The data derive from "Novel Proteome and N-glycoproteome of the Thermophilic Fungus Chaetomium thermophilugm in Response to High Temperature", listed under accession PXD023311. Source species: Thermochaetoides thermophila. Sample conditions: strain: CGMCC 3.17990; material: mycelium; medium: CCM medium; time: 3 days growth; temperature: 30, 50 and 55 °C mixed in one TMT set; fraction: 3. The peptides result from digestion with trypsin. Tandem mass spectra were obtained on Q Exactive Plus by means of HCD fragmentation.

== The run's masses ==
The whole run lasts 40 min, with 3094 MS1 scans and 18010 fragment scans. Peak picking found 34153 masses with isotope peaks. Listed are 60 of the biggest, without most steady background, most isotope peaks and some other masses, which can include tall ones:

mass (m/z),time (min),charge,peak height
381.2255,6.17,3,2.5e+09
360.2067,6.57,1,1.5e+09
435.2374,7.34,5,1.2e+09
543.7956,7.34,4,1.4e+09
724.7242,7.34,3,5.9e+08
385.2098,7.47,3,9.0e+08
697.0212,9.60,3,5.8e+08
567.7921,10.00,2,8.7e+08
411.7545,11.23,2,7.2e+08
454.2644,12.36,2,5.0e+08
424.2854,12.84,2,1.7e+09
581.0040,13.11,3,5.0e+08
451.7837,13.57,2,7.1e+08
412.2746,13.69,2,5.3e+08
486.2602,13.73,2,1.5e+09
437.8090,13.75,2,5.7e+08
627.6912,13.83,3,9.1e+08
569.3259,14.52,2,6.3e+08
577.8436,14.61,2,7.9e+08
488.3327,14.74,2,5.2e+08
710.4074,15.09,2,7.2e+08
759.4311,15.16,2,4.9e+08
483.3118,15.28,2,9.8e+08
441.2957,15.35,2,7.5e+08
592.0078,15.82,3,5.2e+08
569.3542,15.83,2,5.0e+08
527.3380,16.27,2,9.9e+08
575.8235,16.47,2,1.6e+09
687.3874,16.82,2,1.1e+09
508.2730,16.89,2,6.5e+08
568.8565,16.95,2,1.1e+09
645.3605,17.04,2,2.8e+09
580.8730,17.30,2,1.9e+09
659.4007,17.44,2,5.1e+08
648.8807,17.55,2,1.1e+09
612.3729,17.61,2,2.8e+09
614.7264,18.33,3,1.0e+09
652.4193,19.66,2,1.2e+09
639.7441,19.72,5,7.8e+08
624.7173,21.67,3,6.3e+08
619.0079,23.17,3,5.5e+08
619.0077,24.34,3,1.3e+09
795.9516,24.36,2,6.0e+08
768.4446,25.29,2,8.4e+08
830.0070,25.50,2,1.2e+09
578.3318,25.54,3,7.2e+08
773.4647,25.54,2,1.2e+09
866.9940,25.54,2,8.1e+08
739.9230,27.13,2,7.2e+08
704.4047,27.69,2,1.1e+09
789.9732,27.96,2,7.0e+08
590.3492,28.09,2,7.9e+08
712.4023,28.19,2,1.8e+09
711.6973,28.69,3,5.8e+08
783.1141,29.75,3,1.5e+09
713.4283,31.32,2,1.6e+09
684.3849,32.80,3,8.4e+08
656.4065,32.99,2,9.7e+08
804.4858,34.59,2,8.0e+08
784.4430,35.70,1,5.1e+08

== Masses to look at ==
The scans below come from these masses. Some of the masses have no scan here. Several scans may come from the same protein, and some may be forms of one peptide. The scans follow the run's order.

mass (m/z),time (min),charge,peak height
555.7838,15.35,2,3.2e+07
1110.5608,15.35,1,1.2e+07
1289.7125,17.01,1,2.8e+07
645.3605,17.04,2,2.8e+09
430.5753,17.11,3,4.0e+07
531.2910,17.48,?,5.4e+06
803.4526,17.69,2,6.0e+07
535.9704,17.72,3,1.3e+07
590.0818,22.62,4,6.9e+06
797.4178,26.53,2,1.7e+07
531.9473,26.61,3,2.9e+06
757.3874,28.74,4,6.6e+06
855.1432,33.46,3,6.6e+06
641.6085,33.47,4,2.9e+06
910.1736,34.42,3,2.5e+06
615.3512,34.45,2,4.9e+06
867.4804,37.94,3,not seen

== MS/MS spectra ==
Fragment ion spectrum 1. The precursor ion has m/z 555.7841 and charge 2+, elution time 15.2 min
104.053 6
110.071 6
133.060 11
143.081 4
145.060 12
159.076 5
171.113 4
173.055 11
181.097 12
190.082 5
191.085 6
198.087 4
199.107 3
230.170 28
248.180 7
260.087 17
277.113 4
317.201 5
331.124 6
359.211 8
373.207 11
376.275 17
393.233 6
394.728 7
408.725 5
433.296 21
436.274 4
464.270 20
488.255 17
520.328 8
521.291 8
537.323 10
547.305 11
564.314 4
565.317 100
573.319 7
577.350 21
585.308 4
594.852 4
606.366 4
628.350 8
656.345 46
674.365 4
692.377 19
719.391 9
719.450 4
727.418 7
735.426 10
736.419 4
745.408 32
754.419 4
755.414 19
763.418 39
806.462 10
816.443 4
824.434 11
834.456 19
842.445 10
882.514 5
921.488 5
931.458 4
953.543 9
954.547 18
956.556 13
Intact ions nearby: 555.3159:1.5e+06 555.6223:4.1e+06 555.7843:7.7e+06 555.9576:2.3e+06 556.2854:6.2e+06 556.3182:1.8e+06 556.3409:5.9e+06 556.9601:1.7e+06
What each peak is: 133.060 [y1], 190.082 [y2], 277.113 [y3], 317.201 [b1], 464.270 [b2], 565.317 [b3], 763.418 [b5], 834.456 [b6], 921.488 [b7], 173.055 [y2-NH3], 260.087 [y3-NH3], 331.124 [y4-NH3], 547.305 [b3-H2O], 745.408 [b5-H2O], 816.443 [b6-H2O], 436.274 [a2], 537.323 [a3], 735.426 [a5], 806.462 [a6], 230.170 [tag ion]
Possible sequences:
#1 [TMT6plex]-SFTPTASGN [0.99]

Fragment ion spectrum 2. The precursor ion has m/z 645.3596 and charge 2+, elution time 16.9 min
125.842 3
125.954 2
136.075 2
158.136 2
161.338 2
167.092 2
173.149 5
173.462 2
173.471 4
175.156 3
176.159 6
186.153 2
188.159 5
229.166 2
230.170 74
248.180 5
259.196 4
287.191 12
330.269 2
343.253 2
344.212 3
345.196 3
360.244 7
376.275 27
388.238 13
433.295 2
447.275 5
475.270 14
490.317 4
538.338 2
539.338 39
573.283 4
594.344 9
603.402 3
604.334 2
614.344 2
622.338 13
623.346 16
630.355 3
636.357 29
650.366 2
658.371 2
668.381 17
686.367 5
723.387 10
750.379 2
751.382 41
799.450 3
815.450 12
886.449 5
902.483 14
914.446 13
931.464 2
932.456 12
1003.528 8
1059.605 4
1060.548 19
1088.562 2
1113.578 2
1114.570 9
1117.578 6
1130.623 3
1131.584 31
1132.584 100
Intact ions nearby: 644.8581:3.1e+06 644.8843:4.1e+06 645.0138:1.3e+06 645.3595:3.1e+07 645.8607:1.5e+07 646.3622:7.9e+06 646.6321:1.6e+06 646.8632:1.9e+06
What each peak is: 376.275 [y1], 539.338 [y2], 668.381 [y3], 815.450 [y4], 902.483 [y5], 1003.528 [y6], 287.191 [b1], 388.238 [b2], 475.270 [b3], 622.338 [b4], 751.382 [b5], 914.446 [b6], 650.366 [y3-H2O], 604.334 [b4-H2O], 259.196 [a1], 360.244 [a2], 447.275 [a3], 594.344 [a4], 723.387 [a5], 886.449 [a6], 636.357 [precursor-H2O^2], 136.075 [imm. Y], 230.170 [tag ion]
Possible sequences:
#1 [TMT6plex]-GTSFEYK[TMT6plex] [0.99]

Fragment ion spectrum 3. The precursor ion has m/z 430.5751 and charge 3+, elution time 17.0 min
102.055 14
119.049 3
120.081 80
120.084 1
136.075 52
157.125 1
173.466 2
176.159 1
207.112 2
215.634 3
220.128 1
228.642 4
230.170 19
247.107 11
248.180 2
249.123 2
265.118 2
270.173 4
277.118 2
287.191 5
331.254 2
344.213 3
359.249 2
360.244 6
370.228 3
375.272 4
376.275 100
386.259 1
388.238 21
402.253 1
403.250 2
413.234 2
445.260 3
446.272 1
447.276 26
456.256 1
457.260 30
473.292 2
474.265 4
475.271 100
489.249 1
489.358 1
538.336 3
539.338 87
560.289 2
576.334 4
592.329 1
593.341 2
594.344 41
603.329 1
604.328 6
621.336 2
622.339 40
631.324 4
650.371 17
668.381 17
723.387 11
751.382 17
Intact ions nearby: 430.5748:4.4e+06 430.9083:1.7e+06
The same neutral mass as scan 2, at another charge and at about the same time. The peaks in common include scan 2's b1, b2, b3, b4, b5, y1, y2 and y3.
What each peak is: 376.275 [y1], 539.338 [y2], 270.173 [y2^2], 668.381 [y3], 287.191 [b1], 388.238 [b2], 475.271 [b3], 622.339 [b4], 751.382 [b5], 359.249 [y1-NH3], 650.371 [y3-H2O], 370.228 [b2-H2O], 457.260 [b3-H2O], 604.328 [b4-H2O], 360.244 [a2], 447.276 [a3], 594.344 [a4], 723.387 [a5], 249.123 [FE-CO internal], 277.118 [FE internal], 102.055 [imm. E], 120.081 [imm. F], 136.075 [imm. Y], 230.170 [tag ion]
Possible sequences:
#1 [TMT6plex]-GTSFEYK[TMT6plex] [0.99]

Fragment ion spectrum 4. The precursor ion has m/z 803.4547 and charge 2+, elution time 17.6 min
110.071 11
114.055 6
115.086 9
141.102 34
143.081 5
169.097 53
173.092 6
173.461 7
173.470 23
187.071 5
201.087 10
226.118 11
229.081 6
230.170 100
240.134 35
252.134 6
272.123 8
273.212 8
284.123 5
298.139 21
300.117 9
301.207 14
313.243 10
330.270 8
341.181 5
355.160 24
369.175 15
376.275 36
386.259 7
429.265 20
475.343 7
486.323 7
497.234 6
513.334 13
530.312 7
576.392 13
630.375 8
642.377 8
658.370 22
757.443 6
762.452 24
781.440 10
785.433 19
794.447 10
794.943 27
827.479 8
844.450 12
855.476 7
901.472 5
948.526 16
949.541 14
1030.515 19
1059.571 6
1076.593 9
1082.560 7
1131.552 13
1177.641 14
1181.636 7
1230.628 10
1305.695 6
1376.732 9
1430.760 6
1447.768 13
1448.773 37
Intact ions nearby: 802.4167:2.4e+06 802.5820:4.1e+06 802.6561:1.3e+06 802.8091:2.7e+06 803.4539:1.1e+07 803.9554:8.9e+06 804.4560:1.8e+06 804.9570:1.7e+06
What each peak is: 376.275 [y1], 475.343 [y2], 576.392 [y3], 762.452 [y5], 948.526 [y6], 1076.593 [y7], 1177.641 [y8], 1305.695 [y9], 301.207 [b1], 429.265 [b2], 530.312 [b3], 658.370 [b4], 844.450 [b5], 901.472 [b6], 1030.515 [b7], 1131.552 [b8], 1230.628 [b9], 1059.571 [y7-NH3], 273.212 [a1], 630.375 [a4], 794.447 [precursor-H2O^2], 794.943 [precursor-NH3^2], 230.170 [tag ion]
Possible sequences:
#1 [TMT6plex]-AQTQWGQ[Deamidated]TVK[TMT6plex] [0.99]

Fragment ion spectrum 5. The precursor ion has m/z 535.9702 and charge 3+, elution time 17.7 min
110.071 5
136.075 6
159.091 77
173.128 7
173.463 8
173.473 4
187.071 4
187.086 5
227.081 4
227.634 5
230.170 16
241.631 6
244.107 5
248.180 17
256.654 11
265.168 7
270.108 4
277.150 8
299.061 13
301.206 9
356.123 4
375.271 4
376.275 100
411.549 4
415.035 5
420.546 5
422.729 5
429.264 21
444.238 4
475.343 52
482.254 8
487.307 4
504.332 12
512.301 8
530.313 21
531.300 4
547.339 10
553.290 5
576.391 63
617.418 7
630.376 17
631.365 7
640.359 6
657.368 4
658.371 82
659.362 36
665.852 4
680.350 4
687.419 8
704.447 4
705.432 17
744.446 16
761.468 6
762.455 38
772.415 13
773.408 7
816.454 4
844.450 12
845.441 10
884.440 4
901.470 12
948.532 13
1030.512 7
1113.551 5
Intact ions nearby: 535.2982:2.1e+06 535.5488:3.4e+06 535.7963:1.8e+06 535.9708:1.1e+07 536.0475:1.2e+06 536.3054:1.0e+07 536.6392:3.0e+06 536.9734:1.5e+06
Same neutral mass as scan 4, in a different charge state and at about the same time. The peaks in common include scan 4's b5, b6, b7, y1, y2, y3, y5 and y6.
What each peak is: 376.275 [y1], 475.343 [y2], 576.391 [y3], 705.432 [y4], 762.455 [y5], 948.532 [y6], 301.206 [b1], 429.264 [b2], 530.313 [b3], 658.371 [b4], 844.450 [b5], 901.470 [b6], 1030.512 [b7], 687.419 [y4-H2O], 744.446 [y5-H2O], 512.301 [b3-H2O], 640.359 [b4-H2O], 884.440 [b6-NH3], 1113.551 [b8-H2O], 630.376 [a4], 816.454 [a5], 187.071 [GQ[Deamidated] internal], 244.107 [WG internal], 159.091 [imm. W], 230.170 [tag ion]
Possible sequences:
#1 [TMT6plex]-AQTQWGQ[Deamidated]TVK[TMT6plex] [0.99]

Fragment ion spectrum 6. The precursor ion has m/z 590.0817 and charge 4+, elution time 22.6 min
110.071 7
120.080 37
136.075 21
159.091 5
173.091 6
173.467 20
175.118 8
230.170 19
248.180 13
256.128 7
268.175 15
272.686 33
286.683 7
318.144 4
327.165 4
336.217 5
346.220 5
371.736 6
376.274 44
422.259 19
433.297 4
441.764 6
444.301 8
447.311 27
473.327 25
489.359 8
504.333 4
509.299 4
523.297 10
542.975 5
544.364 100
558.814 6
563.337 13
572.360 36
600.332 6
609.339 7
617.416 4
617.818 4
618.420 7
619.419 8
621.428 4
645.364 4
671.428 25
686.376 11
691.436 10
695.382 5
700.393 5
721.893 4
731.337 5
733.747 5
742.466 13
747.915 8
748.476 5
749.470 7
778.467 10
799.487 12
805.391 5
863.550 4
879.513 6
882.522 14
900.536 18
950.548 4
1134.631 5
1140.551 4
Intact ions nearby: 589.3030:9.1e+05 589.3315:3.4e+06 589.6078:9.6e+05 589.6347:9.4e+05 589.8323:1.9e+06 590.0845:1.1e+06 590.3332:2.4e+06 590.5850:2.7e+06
What each peak is: 376.274 [y1], 447.311 [y2], 544.364 [y3], 272.686 [y3^2], 691.436 [y4], 346.220 [y4^2], 778.467 [y5], 879.513 [y6], 950.548 [y7], 444.301 [b2], 572.360 [b3], 671.428 [b4], 742.466 [b5], 799.487 [b6], 900.536 [b7], 1134.631 [b9], 882.522 [b7-H2O], 173.091 [AT internal], 120.080 [imm. F], 136.075 [imm. Y], 230.170 [tag ion]
Possible sequences:
#1 [TMT6plex]-TLQVAGTYATATATSFPAK[TMT6plex] [0.99]

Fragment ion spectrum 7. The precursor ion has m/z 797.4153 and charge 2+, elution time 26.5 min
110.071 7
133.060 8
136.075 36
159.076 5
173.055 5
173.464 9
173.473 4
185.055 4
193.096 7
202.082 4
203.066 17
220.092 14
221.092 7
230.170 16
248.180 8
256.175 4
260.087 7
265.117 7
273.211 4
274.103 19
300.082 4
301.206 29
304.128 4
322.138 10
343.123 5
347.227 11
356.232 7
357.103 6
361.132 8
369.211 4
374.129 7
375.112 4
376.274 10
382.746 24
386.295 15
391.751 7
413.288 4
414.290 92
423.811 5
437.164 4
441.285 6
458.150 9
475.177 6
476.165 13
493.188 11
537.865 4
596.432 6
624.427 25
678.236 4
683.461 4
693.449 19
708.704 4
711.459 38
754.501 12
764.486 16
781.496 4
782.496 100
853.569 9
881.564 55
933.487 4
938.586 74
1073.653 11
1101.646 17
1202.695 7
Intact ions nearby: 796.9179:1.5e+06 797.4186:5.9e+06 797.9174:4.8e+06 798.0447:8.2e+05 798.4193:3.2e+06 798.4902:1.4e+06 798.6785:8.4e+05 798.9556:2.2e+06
What each peak is: 133.060 [y1], 220.092 [y2], 493.188 [y5], 301.206 [b1], 414.290 [b2], 624.427 [b4], 711.459 [b5], 782.496 [b6], 881.564 [b7], 938.586 [b8], 1101.646 [b9], 1202.695 [b10], 202.082 [y2-H2O], 203.066 [y2-NH3], 374.129 [y4-H2O], 375.112 [y4-NH3], 475.177 [y5-H2O], 476.165 [y5-NH3], 693.449 [b5-H2O], 764.486 [b6-H2O], 273.211 [a1], 386.295 [a2], 596.432 [a4], 683.461 [a5], 754.501 [a6], 853.569 [a7], 1073.653 [a9], 159.076 [SA internal], 173.055 [GD internal], 193.096 [GY-CO internal], 221.092 [GY internal], 260.087 [GDS internal], 265.117 [YT internal], 274.103 [TGD internal], 304.128 [GYT-H2O internal], 322.138 [GYT internal], 361.132 [TGDS internal], 369.211 [PLSA internal], 437.164 [YTGD internal], 136.075 [imm. Y], 230.170 [tag ion]
Possible sequences:
#1 [TMT6plex]-AIPLSAVGYTGDSN [0.99]

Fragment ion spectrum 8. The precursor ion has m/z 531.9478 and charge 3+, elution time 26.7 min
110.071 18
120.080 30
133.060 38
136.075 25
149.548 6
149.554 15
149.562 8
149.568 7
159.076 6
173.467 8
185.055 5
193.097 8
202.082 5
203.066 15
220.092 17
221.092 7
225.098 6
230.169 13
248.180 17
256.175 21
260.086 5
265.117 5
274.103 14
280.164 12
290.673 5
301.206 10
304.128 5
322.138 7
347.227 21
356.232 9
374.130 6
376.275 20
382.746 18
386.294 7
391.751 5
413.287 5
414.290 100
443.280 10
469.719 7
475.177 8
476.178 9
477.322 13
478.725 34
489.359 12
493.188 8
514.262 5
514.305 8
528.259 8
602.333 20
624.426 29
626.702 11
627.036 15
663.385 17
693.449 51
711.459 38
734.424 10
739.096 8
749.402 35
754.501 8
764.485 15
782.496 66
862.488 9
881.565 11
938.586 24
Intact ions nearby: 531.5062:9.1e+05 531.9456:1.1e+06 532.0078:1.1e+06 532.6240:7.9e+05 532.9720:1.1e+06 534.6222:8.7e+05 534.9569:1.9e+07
The same neutral mass as scan 7, in a different charge state and at about the same time. Recurring here: scan 7's b4, b5, b6, b7, b8, y1, y2 and y5.
What each peak is: 133.060 [y1], 220.092 [y2], 493.188 [y5], 301.206 [b1], 414.290 [b2], 624.426 [b4], 711.459 [b5], 782.496 [b6], 881.565 [b7], 938.586 [b8], 202.082 [y2-H2O], 203.066 [y2-NH3], 374.130 [y4-H2O], 475.177 [y5-H2O], 693.449 [b5-H2O], 764.485 [b6-H2O], 386.294 [a2], 754.501 [a6], 159.076 [SA internal], 193.097 [GY-CO internal], 221.092 [GY internal], 260.086 [GDS internal], 265.117 [YT internal], 274.103 [TGD internal], 304.128 [GYT-H2O internal], 322.138 [GYT internal], 136.075 [imm. Y], 230.169 [tag ion]
Possible sequences:
#1 [TMT6plex]-AIPLSAVGYTGDSN [0.99]

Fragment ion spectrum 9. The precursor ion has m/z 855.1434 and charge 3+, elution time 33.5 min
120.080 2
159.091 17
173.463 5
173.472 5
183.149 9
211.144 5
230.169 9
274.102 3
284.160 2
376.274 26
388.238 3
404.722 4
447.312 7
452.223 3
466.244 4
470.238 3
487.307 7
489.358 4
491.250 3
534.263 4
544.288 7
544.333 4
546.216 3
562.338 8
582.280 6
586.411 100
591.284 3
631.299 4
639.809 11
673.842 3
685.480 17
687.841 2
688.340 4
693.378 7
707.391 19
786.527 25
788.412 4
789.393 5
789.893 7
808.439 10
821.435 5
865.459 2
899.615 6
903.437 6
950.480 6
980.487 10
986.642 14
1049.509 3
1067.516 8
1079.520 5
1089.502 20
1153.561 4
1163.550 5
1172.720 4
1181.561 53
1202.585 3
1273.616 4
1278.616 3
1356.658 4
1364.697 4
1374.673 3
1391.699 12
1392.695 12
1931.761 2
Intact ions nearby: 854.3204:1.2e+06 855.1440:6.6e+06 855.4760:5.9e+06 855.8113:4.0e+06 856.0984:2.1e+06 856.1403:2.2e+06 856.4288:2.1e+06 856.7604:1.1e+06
What each peak is: 376.274 [y1], 489.358 [y2], 586.411 [y3], 685.480 [y4], 786.527 [y5], 899.615 [y6], 986.642 [y7], 1172.720 [y8], 388.238 [b2], 487.307 [b3], 544.333 [b4], 707.391 [b5], 808.439 [b6], 865.459 [b7], 980.487 [b8], 1067.516 [b9], 1181.561 [b10], 1278.616 [b11], 1391.699 [b12], 1049.509 [b9-H2O], 1163.550 [b10-H2O], 1374.673 [b12-NH3], 1153.561 [a10], 183.149 [PL-CO internal], 211.144 [PL internal], 274.102 [TGD internal], 159.091 [imm. W], 230.169 [tag ion], 1392.695 [b12 isotope]
Possible sequences:
#1 [TMT6plex]-SAVGYTGDSNPLWSITVPLK[TMT6plex] [0.99]

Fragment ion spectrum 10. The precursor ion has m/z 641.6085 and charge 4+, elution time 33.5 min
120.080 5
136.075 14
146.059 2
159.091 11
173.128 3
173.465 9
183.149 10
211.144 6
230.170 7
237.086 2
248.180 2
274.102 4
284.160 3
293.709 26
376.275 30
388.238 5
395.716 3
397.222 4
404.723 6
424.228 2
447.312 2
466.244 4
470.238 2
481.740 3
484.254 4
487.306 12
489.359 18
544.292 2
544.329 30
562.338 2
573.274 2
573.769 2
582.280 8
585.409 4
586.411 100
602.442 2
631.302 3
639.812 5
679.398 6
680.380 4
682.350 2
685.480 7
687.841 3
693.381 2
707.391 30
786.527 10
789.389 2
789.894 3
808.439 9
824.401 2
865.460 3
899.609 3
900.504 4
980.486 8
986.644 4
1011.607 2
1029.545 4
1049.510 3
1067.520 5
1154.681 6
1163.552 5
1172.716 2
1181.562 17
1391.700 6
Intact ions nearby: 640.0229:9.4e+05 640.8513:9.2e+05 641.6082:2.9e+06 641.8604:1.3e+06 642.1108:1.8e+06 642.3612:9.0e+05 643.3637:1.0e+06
The same neutral mass as scan 9, in a different charge state and at about the same time. Shared peaks include that scan's y1, y2, y3, y4, y5, y6, y7 and y8.
What each peak is: 376.275 [y1], 489.359 [y2], 586.411 [y3], 293.709 [y3^2], 685.480 [y4], 786.527 [y5], 899.609 [y6], 986.644 [y7], 1172.716 [y8], 388.238 [b2], 487.306 [b3], 544.329 [b4], 707.391 [b5], 808.439 [b6], 865.460 [b7], 980.486 [b8], 1067.520 [b9], 1181.562 [b10], 1391.700 [b12], 1049.510 [b9-H2O], 1163.552 [b10-H2O], 679.398 [a5], 183.149 [PL-CO internal], 211.144 [PL internal], 274.102 [TGD internal], 397.222 [PLW internal], 484.254 [PLWS internal], 136.075 [imm. Y], 159.091 [imm. W], 230.170 [tag ion]
Possible sequences:
#1 [TMT6plex]-SAVGYTGDSNPLWSITVPLK[TMT6plex] [0.99]

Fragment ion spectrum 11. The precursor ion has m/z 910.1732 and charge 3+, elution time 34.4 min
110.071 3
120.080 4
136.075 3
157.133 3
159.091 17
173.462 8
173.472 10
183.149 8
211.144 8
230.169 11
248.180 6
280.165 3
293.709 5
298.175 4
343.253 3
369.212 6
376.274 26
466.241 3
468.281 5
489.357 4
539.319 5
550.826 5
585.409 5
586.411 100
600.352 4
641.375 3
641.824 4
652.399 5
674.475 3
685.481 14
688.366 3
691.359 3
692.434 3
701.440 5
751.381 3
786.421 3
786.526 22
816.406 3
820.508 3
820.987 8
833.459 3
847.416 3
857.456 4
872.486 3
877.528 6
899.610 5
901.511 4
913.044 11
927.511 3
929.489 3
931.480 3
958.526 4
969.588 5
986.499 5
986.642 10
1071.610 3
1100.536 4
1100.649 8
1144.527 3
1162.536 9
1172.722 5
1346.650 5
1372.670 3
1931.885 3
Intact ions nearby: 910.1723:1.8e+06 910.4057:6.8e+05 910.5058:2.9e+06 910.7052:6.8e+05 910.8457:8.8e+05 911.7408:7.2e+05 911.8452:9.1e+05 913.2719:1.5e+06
Against scan 9, the neutral mass is about 165.09 Da heavier. The peaks in common include that scan's y1, y2, y3, y4, y5, y6, y7 and y8. Shifted by that mass: scan 9's b3 to 652.399 (b7 here), b5 to 872.486 (b9 here), b10 to 1346.650 (b14 here).
What each peak is: 376.274 [y1], 489.357 [y2], 586.411 [y3], 293.709 [y3^2], 685.481 [y4], 786.526 [y5], 899.610 [y6], 986.642 [y7], 1172.722 [y8], 652.399 [b7], 872.486 [b9], 1346.650 [b14], 157.133 [a2], 183.149 [IP-CO internal], 211.144 [IP internal], 280.165 [PLS-H2O internal], 298.175 [PLS internal], 369.212 [PLSA internal], 468.281 [PLSAV internal], 136.075 [imm. Y], 159.091 [imm. W], 230.169 [tag ion]
Possible sequences:
#1 AIPLSAVGYTGDSNPLWSITVPLK[TMT6plex] [0.90]

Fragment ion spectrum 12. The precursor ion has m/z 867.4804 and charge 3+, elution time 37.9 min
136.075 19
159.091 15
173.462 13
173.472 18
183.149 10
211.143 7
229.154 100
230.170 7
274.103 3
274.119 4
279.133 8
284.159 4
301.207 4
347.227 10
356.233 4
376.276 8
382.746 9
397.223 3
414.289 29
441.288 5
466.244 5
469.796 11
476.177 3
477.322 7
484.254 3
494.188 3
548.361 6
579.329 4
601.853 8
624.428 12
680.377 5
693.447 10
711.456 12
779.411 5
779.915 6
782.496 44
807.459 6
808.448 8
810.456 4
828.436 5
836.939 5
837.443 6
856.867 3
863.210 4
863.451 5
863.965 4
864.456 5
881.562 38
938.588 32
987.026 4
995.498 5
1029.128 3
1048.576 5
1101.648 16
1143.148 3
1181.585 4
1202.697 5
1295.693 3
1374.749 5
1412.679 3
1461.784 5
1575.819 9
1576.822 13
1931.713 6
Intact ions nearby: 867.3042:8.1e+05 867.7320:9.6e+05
Against scan 8, this peptide measures about 1006.60 Da heavier. The peaks in common include that scan's b1, b2, b4, b5, b6, b7 and b8.
What each peak is: 229.154 [y2], 301.207 [b1], 414.289 [b2], 624.428 [b4], 711.456 [b5], 782.496 [b6], 881.562 [b7], 938.588 [b8], 1101.648 [b9], 1202.697 [b10], 1374.749 [b12], 1461.784 [b13], 1575.819 [b14], 211.143 [y2-H2O], 693.447 [b5-H2O], 274.103 [TGD internal], 274.119 [WS internal], 397.223 [PLW internal], 484.254 [PLWS internal], 136.075 [imm. Y], 159.091 [imm. W], 230.170 [tag ion], 1576.822 [b14 isotope]
Possible sequences:
#1 [TMT6plex]-AIPLSAVGYTGDSNPLWSITVPL [0.90]

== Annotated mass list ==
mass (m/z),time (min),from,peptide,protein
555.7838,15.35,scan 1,[TMT6plex]-SFTPTASGN,Glucoamylase (G0RZA2)
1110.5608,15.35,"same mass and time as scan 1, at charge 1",[TMT6plex]-SFTPTASGN,Glucoamylase (G0RZA2)
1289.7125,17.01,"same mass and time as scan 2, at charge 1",[TMT6plex]-GTSFEYK[TMT6plex],Glucoamylase (G0RZA2)
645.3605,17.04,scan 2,[TMT6plex]-GTSFEYK[TMT6plex],Glucoamylase (G0RZA2)
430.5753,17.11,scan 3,[TMT6plex]-GTSFEYK[TMT6plex],Glucoamylase (G0RZA2)
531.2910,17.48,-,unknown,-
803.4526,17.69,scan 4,[TMT6plex]-AQTQWGQ[Deamidated]TVK[TMT6plex],Glucoamylase (G0RZA2)
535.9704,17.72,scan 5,[TMT6plex]-AQTQWGQ[Deamidated]TVK[TMT6plex],Glucoamylase (G0RZA2)
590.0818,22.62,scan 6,[TMT6plex]-TLQVAGTYATATATSFPAK[TMT6plex],Glucoamylase (G0RZA2)
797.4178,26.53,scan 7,[TMT6plex]-AIPLSAVGYTGDSN,Glucoamylase (G0RZA2)
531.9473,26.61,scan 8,[TMT6plex]-AIPLSAVGYTGDSN,Glucoamylase (G0RZA2)
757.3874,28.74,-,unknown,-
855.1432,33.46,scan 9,[TMT6plex]-SAVGYTGDSNPLWSITVPLK[TMT6plex],Glucoamylase (G0RZA2)
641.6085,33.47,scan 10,[TMT6plex]-SAVGYTGDSNPLWSITVPLK[TMT6plex],Glucoamylase (G0RZA2)
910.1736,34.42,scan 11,AIPLSAVGYTGDSNPLWSITVPLK[TMT6plex],Glucoamylase (G0RZA2)
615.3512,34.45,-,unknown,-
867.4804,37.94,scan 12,[TMT6plex]-AIPLSAVGYTGDSNPLWSITVPL,Glucoamylase (G0RZA2)

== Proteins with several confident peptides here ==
- Scans 1, 2, 3, 4, 5, 6, 7, 8, 9, 10, 11 and 12: 8 peptides of Glucoamylase (CTHT_0002240, G0RZA2, Chaetomium thermophilum). These scans cover residues 523-541, 573-582, 598-621, 623-629 and 648-656 of its 667 residues.